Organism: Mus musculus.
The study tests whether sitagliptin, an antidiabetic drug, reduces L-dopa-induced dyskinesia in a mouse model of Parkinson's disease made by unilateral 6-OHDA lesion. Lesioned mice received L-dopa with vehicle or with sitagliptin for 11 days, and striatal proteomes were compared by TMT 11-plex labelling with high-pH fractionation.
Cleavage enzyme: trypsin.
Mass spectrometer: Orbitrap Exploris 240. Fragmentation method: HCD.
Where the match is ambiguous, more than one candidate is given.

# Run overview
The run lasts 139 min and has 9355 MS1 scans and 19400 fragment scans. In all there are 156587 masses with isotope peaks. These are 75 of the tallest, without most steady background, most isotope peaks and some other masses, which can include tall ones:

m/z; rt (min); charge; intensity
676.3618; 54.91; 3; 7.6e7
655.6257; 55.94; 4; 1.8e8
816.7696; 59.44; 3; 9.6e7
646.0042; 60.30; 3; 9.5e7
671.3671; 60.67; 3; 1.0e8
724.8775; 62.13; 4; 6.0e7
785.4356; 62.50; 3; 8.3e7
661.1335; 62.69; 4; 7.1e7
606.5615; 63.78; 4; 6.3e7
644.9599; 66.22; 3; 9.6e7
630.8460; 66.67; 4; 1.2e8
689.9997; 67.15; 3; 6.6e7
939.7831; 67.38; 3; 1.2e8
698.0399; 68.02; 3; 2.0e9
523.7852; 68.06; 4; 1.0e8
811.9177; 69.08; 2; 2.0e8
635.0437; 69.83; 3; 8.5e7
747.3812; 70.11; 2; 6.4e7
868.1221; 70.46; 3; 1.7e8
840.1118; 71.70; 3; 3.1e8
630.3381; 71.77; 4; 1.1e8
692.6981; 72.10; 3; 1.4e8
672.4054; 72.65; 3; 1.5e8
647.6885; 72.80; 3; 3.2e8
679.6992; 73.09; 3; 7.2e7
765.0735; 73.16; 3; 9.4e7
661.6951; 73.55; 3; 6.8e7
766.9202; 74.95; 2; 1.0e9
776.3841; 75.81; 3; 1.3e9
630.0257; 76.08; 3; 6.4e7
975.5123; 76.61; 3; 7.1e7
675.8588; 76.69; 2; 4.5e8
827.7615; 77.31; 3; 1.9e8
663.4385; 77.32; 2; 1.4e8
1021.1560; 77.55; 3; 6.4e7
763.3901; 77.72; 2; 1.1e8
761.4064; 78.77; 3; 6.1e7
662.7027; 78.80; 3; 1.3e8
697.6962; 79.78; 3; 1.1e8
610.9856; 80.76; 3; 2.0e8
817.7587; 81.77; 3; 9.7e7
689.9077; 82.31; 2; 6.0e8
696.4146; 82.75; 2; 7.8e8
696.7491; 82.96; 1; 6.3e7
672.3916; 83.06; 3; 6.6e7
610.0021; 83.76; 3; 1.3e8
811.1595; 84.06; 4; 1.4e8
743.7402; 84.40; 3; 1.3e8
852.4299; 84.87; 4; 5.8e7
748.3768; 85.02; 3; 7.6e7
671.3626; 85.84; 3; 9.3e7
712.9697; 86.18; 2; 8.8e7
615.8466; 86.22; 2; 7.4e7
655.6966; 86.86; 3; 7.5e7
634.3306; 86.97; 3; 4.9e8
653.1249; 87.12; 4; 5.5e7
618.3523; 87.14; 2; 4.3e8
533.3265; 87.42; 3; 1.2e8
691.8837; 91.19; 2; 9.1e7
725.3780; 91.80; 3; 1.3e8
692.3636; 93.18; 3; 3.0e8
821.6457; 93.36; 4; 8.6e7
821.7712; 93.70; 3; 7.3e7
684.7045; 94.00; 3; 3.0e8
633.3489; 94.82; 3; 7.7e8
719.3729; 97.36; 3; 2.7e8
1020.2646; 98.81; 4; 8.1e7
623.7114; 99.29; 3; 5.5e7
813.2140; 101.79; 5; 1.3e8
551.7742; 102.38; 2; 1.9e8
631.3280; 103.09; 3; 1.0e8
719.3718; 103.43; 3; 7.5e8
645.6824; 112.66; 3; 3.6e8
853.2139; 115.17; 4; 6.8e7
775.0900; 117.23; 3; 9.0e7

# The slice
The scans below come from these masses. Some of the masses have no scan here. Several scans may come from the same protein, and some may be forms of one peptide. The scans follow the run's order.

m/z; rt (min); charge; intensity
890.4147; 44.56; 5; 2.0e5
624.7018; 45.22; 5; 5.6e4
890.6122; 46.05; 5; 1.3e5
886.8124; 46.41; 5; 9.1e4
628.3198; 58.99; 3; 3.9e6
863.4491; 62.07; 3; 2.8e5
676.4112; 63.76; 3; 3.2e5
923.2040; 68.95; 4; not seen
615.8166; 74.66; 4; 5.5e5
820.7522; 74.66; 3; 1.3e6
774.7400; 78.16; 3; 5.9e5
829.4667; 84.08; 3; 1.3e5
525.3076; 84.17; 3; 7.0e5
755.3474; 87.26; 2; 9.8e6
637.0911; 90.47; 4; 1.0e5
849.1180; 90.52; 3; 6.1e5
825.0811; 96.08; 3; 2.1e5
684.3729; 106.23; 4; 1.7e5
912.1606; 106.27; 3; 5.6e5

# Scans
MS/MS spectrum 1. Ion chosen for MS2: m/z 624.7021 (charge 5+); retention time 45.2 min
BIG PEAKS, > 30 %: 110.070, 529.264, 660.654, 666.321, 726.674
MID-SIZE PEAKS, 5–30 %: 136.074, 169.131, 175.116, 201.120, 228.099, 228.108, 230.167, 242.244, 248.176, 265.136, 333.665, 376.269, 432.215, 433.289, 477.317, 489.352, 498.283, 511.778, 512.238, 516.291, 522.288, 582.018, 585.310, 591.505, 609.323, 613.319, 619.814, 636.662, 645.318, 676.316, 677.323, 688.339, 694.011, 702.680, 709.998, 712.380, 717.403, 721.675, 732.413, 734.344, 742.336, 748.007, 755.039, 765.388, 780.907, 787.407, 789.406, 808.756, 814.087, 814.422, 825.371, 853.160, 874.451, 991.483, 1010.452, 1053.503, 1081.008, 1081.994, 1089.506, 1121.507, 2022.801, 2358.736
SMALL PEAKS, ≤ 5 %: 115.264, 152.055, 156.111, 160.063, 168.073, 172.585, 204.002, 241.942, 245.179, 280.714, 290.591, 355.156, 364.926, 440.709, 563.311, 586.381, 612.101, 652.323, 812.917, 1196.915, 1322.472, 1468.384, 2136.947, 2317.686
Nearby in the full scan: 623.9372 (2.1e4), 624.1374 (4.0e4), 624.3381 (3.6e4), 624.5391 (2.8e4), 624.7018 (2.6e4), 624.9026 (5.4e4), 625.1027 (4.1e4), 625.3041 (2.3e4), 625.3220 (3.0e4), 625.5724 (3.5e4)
Ion assignments:
110.070: imm H
136.074: imm Y
175.116: y1
201.120: internal-TV
230.167: whole tag
265.136: y4^2
333.665: y5^2
355.156: internal-PQE
432.215: y3
511.778: b6^2
512.238: y4-NH3
529.264: y4
586.381: b3
619.814: b8^2
660.654: b15^3
666.321: y5
677.323: b9^2
732.413: b4-NH3
734.344: b10^2
748.007: b17^3
765.388: y6
1121.507: b17^2
Putative IDs:
#1 (tmt)-RTVYLC(cam)TDDNLRGADM(ox)DIVHPQER (90%)
Source protein: Adhesion G protein-coupled receptor B3 (Adgrb3, Q80ZF8)

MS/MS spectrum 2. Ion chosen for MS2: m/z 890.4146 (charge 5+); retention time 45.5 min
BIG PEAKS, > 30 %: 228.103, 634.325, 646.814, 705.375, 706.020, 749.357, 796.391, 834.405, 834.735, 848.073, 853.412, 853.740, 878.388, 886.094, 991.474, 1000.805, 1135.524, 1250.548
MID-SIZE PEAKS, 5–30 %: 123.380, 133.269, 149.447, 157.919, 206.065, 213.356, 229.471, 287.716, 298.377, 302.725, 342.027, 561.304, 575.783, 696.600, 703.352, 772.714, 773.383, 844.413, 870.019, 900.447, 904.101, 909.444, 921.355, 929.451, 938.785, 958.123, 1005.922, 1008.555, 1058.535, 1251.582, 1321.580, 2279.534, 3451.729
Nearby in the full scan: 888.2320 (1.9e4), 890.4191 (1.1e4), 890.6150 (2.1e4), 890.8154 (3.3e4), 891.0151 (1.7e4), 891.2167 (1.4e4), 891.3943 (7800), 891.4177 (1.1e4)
Ion assignments:
634.325: y5
705.375: b9^2
706.020: b16^3
749.357: y6
772.714: b18^3
796.391: b19^3
834.405: b20^3
834.735: b20^3 13C
853.412: b21^3
853.740: b21^3 13C
878.388: y7
909.444: b23^3
991.474: y8
1058.535: b16^2
1135.524: y10
1250.548: y11
1321.580: y12
Putative IDs:
#1 (tmt)-TASVEYK(tmt)GDGGRHPSDEAANGPASGEQADGSLEDSC(cam)IVR (90%)
Source protein: Sphingomyelin phosphodiesterase 3 (Smpd3, Q9JJY3)

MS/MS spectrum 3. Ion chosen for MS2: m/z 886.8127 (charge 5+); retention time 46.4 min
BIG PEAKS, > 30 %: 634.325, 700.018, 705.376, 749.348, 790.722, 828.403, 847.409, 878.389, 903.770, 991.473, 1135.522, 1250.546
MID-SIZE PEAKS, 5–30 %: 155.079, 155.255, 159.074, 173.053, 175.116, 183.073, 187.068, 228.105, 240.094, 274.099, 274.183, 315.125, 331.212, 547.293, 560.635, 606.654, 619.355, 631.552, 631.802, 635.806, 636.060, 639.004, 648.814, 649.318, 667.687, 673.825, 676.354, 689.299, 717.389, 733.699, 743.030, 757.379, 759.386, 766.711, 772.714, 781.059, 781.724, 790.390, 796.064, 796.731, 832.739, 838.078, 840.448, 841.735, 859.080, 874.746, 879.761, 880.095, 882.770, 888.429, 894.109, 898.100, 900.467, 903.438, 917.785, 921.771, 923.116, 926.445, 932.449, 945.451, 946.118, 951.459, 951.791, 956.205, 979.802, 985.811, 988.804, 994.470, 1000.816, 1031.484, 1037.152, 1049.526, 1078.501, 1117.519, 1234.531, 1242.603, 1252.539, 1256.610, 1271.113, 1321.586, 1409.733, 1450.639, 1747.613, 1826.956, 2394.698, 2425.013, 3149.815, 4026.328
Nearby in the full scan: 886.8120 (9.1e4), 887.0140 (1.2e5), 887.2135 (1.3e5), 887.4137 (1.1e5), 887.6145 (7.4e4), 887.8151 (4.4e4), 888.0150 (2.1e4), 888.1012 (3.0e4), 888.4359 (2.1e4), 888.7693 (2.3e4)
Relative to scan 2, the neutral mass is about 18.01 Da lighter. Recurring here: that scan's b9^2, y5, y6, y7, y8, y10, y11 and y12. Moved by the same mass, divided by the ion's charge: scan 2's b16^2 to 1049.526, b16^3 to 700.018, b18^3 to 766.711, b19^3 to 790.390, b20^3 to 828.403.
Ion assignments:
155.079: internal-GP
159.074: internal-AS
173.053: internal-GD
175.116: y1
187.068: internal-GE
274.099: internal-SGE
274.183: y2
315.125: internal-GEQ
331.212: b1
547.293: y4
560.635: b12^3
619.355: b7^2
634.325: y5
700.018: b16^3
705.376: b9^2
717.389: b5
743.030: b17^3
749.348: y6
766.711: b18^3
790.390: b19^3
790.722: b19^3 13C
828.403: b20^3
840.448: b12^2
847.409: b21^3
878.389: y7
879.761: b22^3
880.095: b22^3 13C
900.467: b13-NH3^2
903.438: b23^3
903.770: b23^3 13C
932.449: b24^3
951.459: b25^3
951.791: b25^3 13C
991.473: y8
994.470: b26^3
1037.152: b27^3
1049.526: b16^2
1078.501: y9
1117.519: y10-H2O
1135.522: y10
1250.546: y11
1321.586: y12
Putative IDs:
#1 (tmt)-TASVEYK(tmt)GDGGRHPS(-h2o)DEAANGPASGEQADGSLEDSC(cam)IVR (55%)
#2 (tmt)-TASVEYK(tmt)GDGGRHPSD(-h2o)EAANGPASGEQADGSLEDSC(cam)IVR (30%)
The peaks do not settle the modification site.
Source protein: Sphingomyelin phosphodiesterase 3 (Smpd3, Q9JJY3)

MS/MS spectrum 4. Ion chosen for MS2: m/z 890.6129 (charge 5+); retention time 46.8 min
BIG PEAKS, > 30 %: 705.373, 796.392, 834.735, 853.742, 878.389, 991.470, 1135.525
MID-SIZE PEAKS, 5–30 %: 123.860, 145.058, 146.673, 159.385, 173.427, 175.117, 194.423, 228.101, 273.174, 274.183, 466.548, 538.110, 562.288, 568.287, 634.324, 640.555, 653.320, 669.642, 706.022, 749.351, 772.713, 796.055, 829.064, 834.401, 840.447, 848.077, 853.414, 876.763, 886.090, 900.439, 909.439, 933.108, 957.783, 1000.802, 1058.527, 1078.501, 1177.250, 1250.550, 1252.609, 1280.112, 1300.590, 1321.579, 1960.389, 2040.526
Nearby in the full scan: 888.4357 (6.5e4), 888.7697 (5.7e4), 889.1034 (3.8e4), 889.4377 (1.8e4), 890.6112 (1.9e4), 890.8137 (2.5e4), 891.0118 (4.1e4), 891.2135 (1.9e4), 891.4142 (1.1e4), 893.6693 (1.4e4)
Against scan 2, this peptide measures about 0.99 Da heavier. The peaks in common include scan 2's b19^3, y5, y6, y7, y8, y10, y11 and y12. Shifted by that mass, divided by the ion's charge: scan 2's b20^3 to 834.735, b21^3 to 853.742.
Ion assignments:
145.058: internal-SG
175.117: y1
274.183: y2
634.324: y5
705.373: b9^2
706.022: b16^3
749.351: y6
772.713: b18^3
796.392: b19^3
834.735: b20^3
840.447: b12^2
853.742: b21^3
878.389: y7
886.090: b22^3
957.783: b25^3
991.470: y8
1000.802: b26^3
1058.527: b16^2
1078.501: y9
1135.525: y10
1250.550: y11
1280.112: b21^2
1321.579: y12
Putative IDs:
#1 (tmt)-TASVEYK(tmt)GDGGRHPSDEAAN(deam)GPASGEQADGSLEDSC(cam)IVR (75%)
Source protein: Sphingomyelin phosphodiesterase 3 (Smpd3, Q9JJY3), if the peptide is right

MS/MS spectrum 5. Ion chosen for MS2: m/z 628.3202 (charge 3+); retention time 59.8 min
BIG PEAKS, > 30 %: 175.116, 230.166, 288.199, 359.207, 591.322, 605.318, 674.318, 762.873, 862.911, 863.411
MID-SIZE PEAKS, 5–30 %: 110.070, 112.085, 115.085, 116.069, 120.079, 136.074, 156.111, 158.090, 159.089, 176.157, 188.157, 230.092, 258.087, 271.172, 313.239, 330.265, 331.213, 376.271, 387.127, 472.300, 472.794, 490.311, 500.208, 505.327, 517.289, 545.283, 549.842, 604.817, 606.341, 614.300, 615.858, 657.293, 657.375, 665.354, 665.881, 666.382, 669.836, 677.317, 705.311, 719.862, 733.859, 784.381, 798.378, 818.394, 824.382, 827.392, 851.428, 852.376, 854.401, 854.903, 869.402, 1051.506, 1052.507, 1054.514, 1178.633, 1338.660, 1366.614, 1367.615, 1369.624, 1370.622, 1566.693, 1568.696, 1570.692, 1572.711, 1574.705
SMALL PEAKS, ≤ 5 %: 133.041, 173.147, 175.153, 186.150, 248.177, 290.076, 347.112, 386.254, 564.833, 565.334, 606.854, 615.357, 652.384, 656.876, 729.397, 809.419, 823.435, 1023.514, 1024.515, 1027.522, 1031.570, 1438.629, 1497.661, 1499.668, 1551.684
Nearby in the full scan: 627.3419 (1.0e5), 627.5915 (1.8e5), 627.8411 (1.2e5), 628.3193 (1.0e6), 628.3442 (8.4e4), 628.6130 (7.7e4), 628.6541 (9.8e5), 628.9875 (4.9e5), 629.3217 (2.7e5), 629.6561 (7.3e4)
Ion assignments:
112.085: imm R-NH3
120.079: imm F
133.041: imm C(cam)
158.090: y1-NH3
159.089: imm W
175.116: y1
230.092: internal-PC(cam)-CO
230.166: whole tag
258.087: internal-PC(cam)
271.172: y2-NH3
288.199: y2
290.076: internal-C(cam)E
331.213: a1
347.112: internal-WC(cam)
359.207: b1
387.127: internal-PC(cam)E
500.208: internal-PC(cam)EI
505.327: internal-FK(tmt)
517.289: a2
545.283: b2
605.318: b5^2
657.293: y5-NH3
665.354: internal-C(cam)FK(tmt)
669.836: y8^2
674.318: y5
677.317: a3
705.311: b3
733.859: b7^2
762.873: y9^2
798.378: b8^2
824.382: a4
851.428: internal-WC(cam)FK(tmt)
852.376: b4
1031.570: y6
1178.633: y7
1338.660: y8
Putative IDs:
#1 (tmt)-EWC(cam)FK(tmt)PC(cam)EIR (99%)
Source protein: Guanine deaminase (Gda, Q9R111)

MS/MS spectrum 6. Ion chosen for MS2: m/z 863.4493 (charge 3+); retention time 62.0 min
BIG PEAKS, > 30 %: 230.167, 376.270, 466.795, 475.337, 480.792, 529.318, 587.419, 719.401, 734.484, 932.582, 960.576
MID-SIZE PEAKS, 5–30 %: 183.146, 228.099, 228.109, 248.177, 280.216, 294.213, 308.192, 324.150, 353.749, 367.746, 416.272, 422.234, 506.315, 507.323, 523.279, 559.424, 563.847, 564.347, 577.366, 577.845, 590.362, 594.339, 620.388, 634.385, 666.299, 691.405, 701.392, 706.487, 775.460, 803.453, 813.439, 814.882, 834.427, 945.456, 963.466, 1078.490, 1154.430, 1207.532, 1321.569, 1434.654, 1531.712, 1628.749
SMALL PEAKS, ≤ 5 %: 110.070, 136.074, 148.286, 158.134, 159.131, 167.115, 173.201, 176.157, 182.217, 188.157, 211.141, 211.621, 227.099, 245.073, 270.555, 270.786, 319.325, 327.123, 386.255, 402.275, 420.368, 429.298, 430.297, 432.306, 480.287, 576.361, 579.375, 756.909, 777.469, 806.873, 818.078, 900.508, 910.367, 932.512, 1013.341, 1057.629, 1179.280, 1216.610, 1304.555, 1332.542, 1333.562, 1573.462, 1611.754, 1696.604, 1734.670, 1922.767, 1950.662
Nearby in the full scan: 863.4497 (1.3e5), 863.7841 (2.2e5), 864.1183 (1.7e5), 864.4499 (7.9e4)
Ion assignments:
183.146: internal-PI-CO
211.141: internal-PI
227.099: internal-PE
230.167: whole tag
245.073: internal-ED
294.213: b1^2
308.192: internal-PPI
324.150: internal-PEP
367.746: b2^2
376.270: y1
416.272: b3^2
422.234: internal-PPIN
475.337: y2
480.792: b4^2
529.318: b5^2
559.424: a1
577.845: b6^2
587.419: b1
590.362: y3
634.385: b7^2
666.299: internal-PPINED
691.405: b8^2
701.392: y4-H2O
706.487: a2
719.401: y4
734.484: b2
813.439: b10^2
814.882: y12^2
834.427: y5
932.582: a4
945.456: y6-H2O
960.576: b4
963.466: y6
1057.629: b5
1078.490: y7
1207.532: y8
1304.555: y9-NH3
1321.569: y9
1434.654: y10
1531.712: y11
1628.749: y12
Putative IDs:
#1 (tmt)-K(tmt)FPEPPINEDEDEDVK(tmt) (99%)
Source protein: Cholesterol transporter ABCA5 (Abca5, Q8K448)

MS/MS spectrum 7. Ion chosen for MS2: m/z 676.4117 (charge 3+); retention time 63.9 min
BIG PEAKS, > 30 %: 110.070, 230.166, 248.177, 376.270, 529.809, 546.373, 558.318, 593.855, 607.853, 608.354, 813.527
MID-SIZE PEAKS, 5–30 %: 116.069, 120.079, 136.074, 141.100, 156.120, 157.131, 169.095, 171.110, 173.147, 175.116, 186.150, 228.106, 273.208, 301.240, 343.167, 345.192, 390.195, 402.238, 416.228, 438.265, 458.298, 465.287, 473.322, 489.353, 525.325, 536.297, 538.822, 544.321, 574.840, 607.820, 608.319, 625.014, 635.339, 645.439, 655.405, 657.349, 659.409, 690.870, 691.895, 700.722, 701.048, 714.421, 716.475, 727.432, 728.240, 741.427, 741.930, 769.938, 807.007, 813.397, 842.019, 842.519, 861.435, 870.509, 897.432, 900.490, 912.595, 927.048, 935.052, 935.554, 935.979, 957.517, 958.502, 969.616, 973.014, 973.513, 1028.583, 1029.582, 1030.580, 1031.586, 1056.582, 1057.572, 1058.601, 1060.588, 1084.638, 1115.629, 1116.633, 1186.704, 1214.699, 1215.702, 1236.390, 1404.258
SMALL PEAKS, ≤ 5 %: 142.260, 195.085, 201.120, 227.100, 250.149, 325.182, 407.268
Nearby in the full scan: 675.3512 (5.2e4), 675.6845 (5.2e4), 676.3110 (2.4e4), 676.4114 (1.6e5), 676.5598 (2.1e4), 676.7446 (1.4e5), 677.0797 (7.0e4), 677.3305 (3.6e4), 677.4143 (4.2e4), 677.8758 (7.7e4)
Ion assignments:
230.166: whole tag
325.182: internal-GVPA
345.192: b1
376.270: y1
407.268: y6^2
416.228: b2
438.265: internal-PAVGL
489.353: y2
529.809: b6^2
546.373: y3
558.318: b7^2
607.853: b8^2
608.354: b8^2 13C
645.439: y4
691.895: b10^2
716.475: y5
741.427: b11^2
741.930: b11^2 13C
769.938: b12^2
813.527: y6
842.019: y13^2
842.519: y13^2 13C
912.595: y7
969.616: y8
1058.601: b6
1084.638: y9
1115.629: b7
1116.633: b7 13C
1186.704: a8
1214.699: b8
1215.702: b8 13C
Putative IDs:
#1 (tmt)-DAGLK(tmt)N(deam)GVPAVGLK(tmt) (99%)
Source protein: Coatomer subunit alpha (Copa, Q8CIE6)

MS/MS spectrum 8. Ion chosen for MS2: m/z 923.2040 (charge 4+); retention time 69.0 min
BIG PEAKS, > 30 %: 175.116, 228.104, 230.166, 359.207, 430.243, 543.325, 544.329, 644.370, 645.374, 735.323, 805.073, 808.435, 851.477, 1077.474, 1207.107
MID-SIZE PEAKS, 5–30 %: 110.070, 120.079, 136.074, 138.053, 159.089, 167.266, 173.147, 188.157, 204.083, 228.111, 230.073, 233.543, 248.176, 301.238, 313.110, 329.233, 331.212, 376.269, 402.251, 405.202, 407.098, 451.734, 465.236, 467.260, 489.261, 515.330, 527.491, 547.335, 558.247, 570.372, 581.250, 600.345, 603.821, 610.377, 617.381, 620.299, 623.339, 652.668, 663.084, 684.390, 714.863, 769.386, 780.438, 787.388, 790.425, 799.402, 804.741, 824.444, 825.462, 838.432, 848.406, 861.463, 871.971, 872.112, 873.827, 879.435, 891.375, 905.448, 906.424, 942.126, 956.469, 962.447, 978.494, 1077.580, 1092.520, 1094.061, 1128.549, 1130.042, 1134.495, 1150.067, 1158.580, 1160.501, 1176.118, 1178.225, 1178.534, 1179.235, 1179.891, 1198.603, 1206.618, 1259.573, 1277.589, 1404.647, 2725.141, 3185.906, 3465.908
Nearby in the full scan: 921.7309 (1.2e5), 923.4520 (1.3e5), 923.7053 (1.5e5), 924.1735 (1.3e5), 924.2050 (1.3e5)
Ion assignments:
136.074: imm Y
175.116: y1
230.166: whole tag
301.238: a1
329.233: b1
405.202: y3
407.098: internal-C(cam)MD
489.261: b2
603.821: y8^2
620.299: b3
735.323: b4
769.386: y11^2
805.073: y16^3
848.406: b5
962.447: b6
1077.474: b7
1094.061: y14^2
1150.067: y15-NH3^2
1158.580: y15^2
1160.501: b8-H2O
1198.603: y16-NH3^2
1207.107: y16^2
1259.573: b9-H2O
1277.589: b9
Putative IDs:
#1 (tmt)-VC(cam)MDLNDTVPEYK(tmt)ETTEESVK(tmt)ETER (99%)
Source protein: Guanine deaminase (Gda, Q9R111)

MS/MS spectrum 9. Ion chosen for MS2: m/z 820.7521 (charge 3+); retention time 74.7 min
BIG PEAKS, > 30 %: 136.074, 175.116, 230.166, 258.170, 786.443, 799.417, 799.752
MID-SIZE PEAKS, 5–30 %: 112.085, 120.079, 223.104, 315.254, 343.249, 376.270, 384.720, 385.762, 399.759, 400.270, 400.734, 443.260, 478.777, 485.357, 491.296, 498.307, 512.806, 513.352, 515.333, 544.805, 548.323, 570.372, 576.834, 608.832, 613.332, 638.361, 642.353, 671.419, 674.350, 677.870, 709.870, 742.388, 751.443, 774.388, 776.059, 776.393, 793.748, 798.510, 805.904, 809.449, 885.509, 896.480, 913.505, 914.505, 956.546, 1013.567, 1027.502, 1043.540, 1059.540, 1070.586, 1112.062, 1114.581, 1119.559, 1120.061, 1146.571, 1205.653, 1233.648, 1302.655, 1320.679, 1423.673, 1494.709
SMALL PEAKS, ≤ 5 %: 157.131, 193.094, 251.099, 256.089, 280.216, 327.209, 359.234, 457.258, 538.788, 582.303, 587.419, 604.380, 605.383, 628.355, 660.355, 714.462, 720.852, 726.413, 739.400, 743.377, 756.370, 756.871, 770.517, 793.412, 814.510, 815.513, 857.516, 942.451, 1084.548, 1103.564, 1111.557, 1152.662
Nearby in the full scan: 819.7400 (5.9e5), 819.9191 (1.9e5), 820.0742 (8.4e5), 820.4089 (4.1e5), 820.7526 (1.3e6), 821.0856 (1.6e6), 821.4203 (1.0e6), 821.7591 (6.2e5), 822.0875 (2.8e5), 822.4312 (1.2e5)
Ion assignments:
112.085: imm R-NH3
136.074: imm Y
175.116: y1
230.166: whole tag
258.170: y4^2
315.254: a1
343.249: b1
400.270: b2
485.357: a3
498.307: y4-NH3
513.352: b3
515.333: y4
570.372: b4
613.332: y5-NH3
671.419: b5
726.413: y6-NH3
786.443: b6
799.417: precursor-CH4SO^3
799.752: precursor-CH4SO^3 13C
857.516: a7
885.509: b7
913.505: y8-CH4SO
956.546: b8
1013.567: b9
1070.586: b10
1205.653: a11
1233.648: b11
1320.679: b12
Putative IDs:
#1 (tmt)-IGLGTDVAGGYSYSM(ox)LDAIRR (99%)
Source protein: Guanine deaminase (Gda, Q9R111)
Probably co-isolated: (tmt)-K(tmt)M(ox)GAPEAGMAEYLFDK(tmt), charge 3, m/z 821.10; its peaks: y1 376.270, y2 491.296, y3 638.361, y4 751.443, y5 914.505, y6 1043.540, y7 1114.581

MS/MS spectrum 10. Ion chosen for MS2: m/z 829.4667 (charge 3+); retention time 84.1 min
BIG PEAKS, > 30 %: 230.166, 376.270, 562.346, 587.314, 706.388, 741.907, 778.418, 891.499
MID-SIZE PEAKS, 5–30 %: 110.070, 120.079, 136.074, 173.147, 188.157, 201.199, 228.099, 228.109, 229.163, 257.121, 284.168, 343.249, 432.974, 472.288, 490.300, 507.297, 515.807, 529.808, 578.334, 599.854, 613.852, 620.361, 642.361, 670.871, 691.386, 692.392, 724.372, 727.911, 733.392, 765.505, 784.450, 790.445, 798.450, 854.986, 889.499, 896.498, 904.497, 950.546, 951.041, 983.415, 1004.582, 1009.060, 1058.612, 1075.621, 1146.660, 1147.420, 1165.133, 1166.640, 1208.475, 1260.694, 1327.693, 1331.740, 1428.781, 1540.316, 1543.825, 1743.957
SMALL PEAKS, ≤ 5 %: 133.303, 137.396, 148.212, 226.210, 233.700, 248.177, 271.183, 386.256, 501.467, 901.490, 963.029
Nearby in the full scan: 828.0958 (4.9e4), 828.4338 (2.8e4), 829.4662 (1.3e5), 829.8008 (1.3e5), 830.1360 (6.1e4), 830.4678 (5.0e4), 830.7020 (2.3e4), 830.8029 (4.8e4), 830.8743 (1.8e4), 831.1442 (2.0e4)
Ion assignments:
230.166: whole tag
257.121: internal-AGGA
343.249: b1
376.270: y1
472.288: b2
529.808: b5^2
562.346: y2
578.334: b6^2
587.314: b3
613.852: b7^2
642.361: b8^2
670.871: b9^2
691.386: y3
706.388: b10^2
733.392: b11-NH3^2
741.907: b11^2
778.418: y4
798.450: b12^2
854.986: b13^2
889.499: b14-H2O^2
891.499: y5
950.546: y14^2
951.041: y14^2 13C
963.029: b15^2
1004.582: y6
1058.612: b5
1075.621: y7
1146.660: y8
1260.694: y10
1331.740: y11
1428.781: y12
Putative IDs:
#1 (tmt)-LEDK(tmt)NPAGGAALLSEWK(tmt) (99%)
Source protein: Sphingomyelin phosphodiesterase 3 (Smpd3, Q9JJY3)

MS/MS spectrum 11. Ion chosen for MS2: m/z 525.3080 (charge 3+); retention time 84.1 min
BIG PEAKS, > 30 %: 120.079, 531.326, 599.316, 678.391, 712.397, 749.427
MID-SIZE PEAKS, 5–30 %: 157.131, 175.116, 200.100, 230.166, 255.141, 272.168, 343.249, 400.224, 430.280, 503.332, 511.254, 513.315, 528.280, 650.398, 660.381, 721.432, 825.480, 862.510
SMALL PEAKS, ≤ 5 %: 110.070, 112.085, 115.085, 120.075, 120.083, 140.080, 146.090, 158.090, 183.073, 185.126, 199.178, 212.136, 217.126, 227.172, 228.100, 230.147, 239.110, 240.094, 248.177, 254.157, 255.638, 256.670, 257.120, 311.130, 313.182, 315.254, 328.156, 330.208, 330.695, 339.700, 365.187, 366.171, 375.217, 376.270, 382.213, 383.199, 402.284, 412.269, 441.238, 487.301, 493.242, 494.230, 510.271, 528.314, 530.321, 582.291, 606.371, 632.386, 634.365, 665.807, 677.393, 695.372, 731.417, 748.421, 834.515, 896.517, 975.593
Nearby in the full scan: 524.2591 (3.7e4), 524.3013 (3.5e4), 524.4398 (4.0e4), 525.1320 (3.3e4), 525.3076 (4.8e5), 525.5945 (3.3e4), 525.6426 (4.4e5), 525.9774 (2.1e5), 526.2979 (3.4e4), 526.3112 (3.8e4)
Ion assignments:
112.085: imm R-NH3
120.079: imm F
157.131: internal-AI-CO
158.090: y1-NH3
175.116: y1
185.126: internal-AI
199.178: internal-IL-CO
200.100: internal-AQ
227.172: internal-IL
230.166: whole tag
254.157: y2-H2O
255.141: y2-NH3
257.120: internal-QQ
272.168: y2
313.182: internal-LAQ
315.254: a1
328.156: internal-AQQ
343.249: b1
382.213: y3-H2O
383.199: y3-NH3
400.224: y3
402.284: a2
412.269: b2-H2O
430.280: b2
441.238: internal-LAQQ
503.332: a3
510.271: y4-H2O
511.254: y4-NH3
513.315: b3-H2O
528.280: y4
531.326: b3
582.291: y5-NH3
599.316: y5
650.398: a4
660.381: b4-H2O
678.391: b4
695.372: y6-NH3
712.397: y6
721.432: a5
731.417: b5-H2O
749.427: b5
825.480: y7
834.515: a6
862.510: b6
896.517: y8
975.593: b7
Putative IDs:
#1 (tmt)-LSTFAILAQQPR (99%)
Source protein: Adhesion G protein-coupled receptor B3 (Adgrb3, Q80ZF8)

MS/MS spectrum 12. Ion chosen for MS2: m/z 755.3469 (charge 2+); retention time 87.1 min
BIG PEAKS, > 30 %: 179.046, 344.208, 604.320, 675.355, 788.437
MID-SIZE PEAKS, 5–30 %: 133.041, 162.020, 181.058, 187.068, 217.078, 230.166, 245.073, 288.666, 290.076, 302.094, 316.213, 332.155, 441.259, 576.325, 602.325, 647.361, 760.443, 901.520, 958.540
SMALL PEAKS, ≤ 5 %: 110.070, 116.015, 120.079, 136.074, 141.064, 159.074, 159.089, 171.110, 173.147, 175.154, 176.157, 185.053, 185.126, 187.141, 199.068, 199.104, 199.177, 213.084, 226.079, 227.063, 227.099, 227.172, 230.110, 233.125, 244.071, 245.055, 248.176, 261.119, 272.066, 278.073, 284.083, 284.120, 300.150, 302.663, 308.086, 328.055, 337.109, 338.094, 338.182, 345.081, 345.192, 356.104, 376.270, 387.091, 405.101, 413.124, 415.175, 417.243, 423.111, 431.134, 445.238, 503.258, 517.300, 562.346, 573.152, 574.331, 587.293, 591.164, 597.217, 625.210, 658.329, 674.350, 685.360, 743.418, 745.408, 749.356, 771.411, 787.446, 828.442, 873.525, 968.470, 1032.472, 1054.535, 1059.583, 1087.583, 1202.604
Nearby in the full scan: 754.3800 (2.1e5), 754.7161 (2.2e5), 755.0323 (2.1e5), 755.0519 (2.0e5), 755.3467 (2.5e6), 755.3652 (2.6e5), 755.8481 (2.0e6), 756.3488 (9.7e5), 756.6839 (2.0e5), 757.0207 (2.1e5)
Ion assignments:
133.041: imm C(cam)
136.074: imm Y
159.074: internal-GE-CO
171.110: internal-LG
179.046: y1
185.126: internal-AL
187.068: internal-GE
199.177: internal-LL-CO
217.078: internal-ED-CO
227.063: internal-ED-H2O
227.172: internal-LL
230.166: whole tag
233.125: internal-PY-CO
245.073: internal-ED
261.119: internal-PY
284.083: internal-GED-H2O
290.076: y2-H2O
300.150: internal-LGE
302.094: internal-GED
308.086: y2
316.213: a1
332.155: internal-PYA
344.208: b1
405.101: y3-H2O
415.175: internal-LGED
423.111: y3
431.134: internal-GEDE
441.259: b2
445.238: internal-PYAL
576.325: a3
587.293: b3-NH3
591.164: y5-H2O
604.320: b3
647.361: a4
658.329: b4-NH3
675.355: b4
760.443: a5
771.411: b5-NH3
788.437: b5
873.525: a6
901.520: b6
958.540: b7
1059.583: a8
1087.583: b8
1202.604: b9
Putative IDs:
#1 (tmt)-NPYALLGEDEC(cam) (99%)
Source protein: Guanine nucleotide-binding protein-like 1 (Gnl1, P36916)

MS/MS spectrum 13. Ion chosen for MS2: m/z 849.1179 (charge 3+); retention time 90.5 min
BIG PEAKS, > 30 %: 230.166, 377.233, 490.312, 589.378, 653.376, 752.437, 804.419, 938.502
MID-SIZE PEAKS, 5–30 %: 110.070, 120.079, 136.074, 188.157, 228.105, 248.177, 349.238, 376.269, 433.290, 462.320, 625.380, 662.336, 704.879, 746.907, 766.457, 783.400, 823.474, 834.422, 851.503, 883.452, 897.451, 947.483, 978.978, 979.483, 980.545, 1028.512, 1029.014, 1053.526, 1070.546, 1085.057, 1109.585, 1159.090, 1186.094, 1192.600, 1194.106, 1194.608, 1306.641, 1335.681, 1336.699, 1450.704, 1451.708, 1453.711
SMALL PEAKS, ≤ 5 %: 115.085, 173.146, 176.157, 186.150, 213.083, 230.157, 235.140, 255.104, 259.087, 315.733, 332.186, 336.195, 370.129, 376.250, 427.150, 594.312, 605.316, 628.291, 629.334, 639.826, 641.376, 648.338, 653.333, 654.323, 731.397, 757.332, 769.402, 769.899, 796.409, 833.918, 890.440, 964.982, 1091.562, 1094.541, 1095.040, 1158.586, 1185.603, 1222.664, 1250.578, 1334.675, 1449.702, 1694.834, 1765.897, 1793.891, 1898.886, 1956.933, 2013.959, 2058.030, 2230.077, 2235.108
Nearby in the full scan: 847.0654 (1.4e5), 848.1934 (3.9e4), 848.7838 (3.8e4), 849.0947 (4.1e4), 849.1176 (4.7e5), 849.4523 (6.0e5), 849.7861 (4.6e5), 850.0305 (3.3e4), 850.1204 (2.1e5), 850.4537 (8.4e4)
Ion assignments:
120.079: imm F
136.074: imm Y
230.166: whole tag
259.087: internal-EE
349.238: a1
376.269: y1
377.233: b1
433.290: y2
462.320: a2
490.312: y3
589.378: y4
605.316: b8^2
625.380: a3
653.333: b9-H2O^2
653.376: b3
662.336: b9^2
746.907: y11^2
752.437: y5
766.457: b4
783.400: b11^2
804.419: y12^2
823.474: b5
851.503: y6
890.440: y14^2
897.451: b13^2
938.502: b6
978.978: b14^2
979.483: b14^2 13C
980.545: y7
1028.512: y16^2
1029.014: y16^2 13C
1053.526: b7
1085.057: y17^2
1109.585: y8
1192.600: b8-NH3
1222.664: y9
1306.641: b9-NH3
1336.699: y10
1694.834: b12
1765.897: a13
1793.891: b13
Putative IDs:
#1 (tmt)-FLYLGDDRNIEEVYVGGK(tmt) (99%)
Source protein: Guanine deaminase (Gda, Q9R111)

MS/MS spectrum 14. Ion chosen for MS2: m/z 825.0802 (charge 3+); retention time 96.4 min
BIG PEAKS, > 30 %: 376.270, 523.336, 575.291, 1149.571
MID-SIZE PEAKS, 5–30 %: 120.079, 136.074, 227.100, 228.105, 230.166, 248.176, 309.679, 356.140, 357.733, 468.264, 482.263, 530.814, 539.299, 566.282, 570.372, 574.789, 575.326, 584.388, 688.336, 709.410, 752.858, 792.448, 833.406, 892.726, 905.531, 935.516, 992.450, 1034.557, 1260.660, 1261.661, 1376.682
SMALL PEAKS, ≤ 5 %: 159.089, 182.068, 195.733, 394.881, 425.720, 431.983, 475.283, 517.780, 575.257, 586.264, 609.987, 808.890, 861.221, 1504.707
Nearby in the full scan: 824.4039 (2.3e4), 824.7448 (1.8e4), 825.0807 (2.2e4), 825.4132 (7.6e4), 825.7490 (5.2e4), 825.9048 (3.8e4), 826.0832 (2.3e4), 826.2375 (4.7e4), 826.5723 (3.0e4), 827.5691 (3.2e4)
Ion assignments:
120.079: imm F
159.089: imm W
227.100: internal-PE
230.166: whole tag
356.140: internal-PEE
376.270: y1
425.720: b5^2
482.263: b6^2
517.780: b7^2
523.336: y2
566.282: b8-H2O^2
575.291: b8^2
688.336: b10^2
709.410: y3
752.858: b11^2
792.448: y4-CH4SO
833.406: b5-NH3
905.531: y5-CH4SO
1034.557: b7
1149.571: b8
1260.660: y8-CH4SO
1261.661: y8-CH4SO 13C
1504.707: b11
Putative IDs:
#1 (tmt)-MREFGIADPEEIM(ox)WFK(tmt) (99%)
Source protein: Peroxisomal acyl-coenzyme A oxidase 1 (Acox1, Q9R0H0)

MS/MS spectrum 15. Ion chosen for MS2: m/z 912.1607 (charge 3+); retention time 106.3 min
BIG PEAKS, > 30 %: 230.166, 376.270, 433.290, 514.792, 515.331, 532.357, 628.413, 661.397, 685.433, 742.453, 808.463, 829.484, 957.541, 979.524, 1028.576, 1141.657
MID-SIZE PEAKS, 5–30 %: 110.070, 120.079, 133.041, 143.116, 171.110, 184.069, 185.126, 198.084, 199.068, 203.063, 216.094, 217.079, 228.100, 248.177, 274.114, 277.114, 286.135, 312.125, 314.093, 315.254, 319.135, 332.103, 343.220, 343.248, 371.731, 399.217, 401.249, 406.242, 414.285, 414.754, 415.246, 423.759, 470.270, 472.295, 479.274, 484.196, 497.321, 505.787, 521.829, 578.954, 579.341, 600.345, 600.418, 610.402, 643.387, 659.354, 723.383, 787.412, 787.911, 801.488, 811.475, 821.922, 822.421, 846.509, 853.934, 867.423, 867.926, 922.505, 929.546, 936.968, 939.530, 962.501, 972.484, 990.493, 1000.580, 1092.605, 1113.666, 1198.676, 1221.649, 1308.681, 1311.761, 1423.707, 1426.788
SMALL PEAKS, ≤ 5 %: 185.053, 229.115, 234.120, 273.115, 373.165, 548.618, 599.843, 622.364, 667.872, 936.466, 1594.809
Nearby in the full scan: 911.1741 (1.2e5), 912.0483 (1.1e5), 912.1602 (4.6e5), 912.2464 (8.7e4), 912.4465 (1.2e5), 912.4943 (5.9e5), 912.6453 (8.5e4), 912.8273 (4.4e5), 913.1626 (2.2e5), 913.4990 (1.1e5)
Ion assignments:
120.079: imm F
143.116: internal-LG-CO
171.110: internal-LG
185.053: internal-DS-H2O
185.126: internal-AL
198.084: internal-SQ-H2O
199.068: internal-SE-H2O
203.063: internal-DS
216.094: internal-SQ
217.079: internal-SE
229.115: internal-LD
230.166: whole tag
273.115: internal-GSQ
277.114: internal-FE
286.135: internal-GLD
314.093: internal-DSE-H2O
315.254: a1
319.135: internal-GNF
332.103: internal-DSE
343.248: b1
373.165: internal-GLDS
376.270: y1
399.217: internal-LGLD
414.285: b2
433.290: y2
497.321: b3-H2O
515.331: b3
532.357: y3
600.418: a4
610.402: b4-H2O
628.413: b4
643.387: y4-H2O
661.397: y4
685.433: b5
742.453: b6
801.488: a7
808.463: y5
811.475: b7-H2O
829.484: b7
922.505: y6
929.546: a8
939.530: b8-H2O
957.541: b8
962.501: y7-NH3
979.524: y7
1000.580: a9
1028.576: b9
1092.605: y8
1113.666: a10
1141.657: b10
1198.676: b11
1221.649: y9
1308.681: y10
1311.761: b12
1423.707: y11
1426.788: b13
Putative IDs:
#1 (tmt)-LATLGGSQALGLDSEIGNFEVGK(tmt) (99%)
Source protein: Guanine deaminase (Gda, Q9R111)

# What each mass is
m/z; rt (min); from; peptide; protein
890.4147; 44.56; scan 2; (tmt)-TASVEYK(tmt)GDGGRHPSDEAANGPASGEQADGSLEDSC(cam)IVR; Smpd3
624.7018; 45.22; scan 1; (tmt)-RTVYLC(cam)TDDNLRGADM(ox)DIVHPQER; Adgrb3
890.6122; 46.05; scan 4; (tmt)-TASVEYK(tmt)GDGGRHPSDEAAN(deam)GPASGEQADGSLEDSC(cam)IVR (uncertain); Smpd3, if the peptide is right
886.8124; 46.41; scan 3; (tmt)-TASVEYK(tmt)GDGGRHPS(-h2o)DEAANGPASGEQADGSLEDSC(cam)IVR (site uncertain); Smpd3
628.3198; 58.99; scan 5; (tmt)-EWC(cam)FK(tmt)PC(cam)EIR; Gda
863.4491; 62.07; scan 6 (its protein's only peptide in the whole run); (tmt)-K(tmt)FPEPPINEDEDEDVK(tmt); Abca5 (rests on one peptide)
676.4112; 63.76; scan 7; (tmt)-DAGLK(tmt)N(deam)GVPAVGLK(tmt); Copa
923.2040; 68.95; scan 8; (tmt)-VC(cam)MDLNDTVPEYK(tmt)ETTEESVK(tmt)ETER; Gda
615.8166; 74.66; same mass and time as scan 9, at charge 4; (tmt)-IGLGTDVAGGYSYSM(ox)LDAIRR; Gda
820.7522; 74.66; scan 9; (tmt)-IGLGTDVAGGYSYSM(ox)LDAIRR; Gda
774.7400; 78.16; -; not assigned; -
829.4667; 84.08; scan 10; (tmt)-LEDK(tmt)NPAGGAALLSEWK(tmt); Smpd3
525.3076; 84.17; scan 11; (tmt)-LSTFAILAQQPR; Adgrb3
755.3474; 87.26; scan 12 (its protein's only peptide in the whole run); (tmt)-NPYALLGEDEC(cam); Gnl1 (rests on one peptide)
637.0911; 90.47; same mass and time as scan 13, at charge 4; (tmt)-FLYLGDDRNIEEVYVGGK(tmt); Gda
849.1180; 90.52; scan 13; (tmt)-FLYLGDDRNIEEVYVGGK(tmt); Gda
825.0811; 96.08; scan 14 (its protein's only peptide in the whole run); (tmt)-MREFGIADPEEIM(ox)WFK(tmt); Acox1 (rests on one peptide)
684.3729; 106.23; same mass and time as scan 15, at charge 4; (tmt)-LATLGGSQALGLDSEIGNFEVGK(tmt); Gda
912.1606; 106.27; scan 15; (tmt)-LATLGGSQALGLDSEIGNFEVGK(tmt); Gda

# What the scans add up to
- Scans 1 and 11: 2 peptides of Adhesion G protein-coupled receptor B3 (Adgrb3, Q80ZF8). These scans cover residues 856-867 and 1279-1302 of its 1522 residues.
- Scans 2, 3 and 10: 2 peptides of Sphingomyelin phosphodiesterase 3 (Smpd3, Q9JJY3). These scans cover residues 100-116 and 206-244 of its 655 residues. Scan 4 may belong here too.
- Scans 5, 8, 9, 13 and 15: 5 peptides of Guanine deaminase (Gda, Q9R111). These scans cover residues 57-66, 169-193, 325-345, 371-393 and 428-445 of its 454 residues.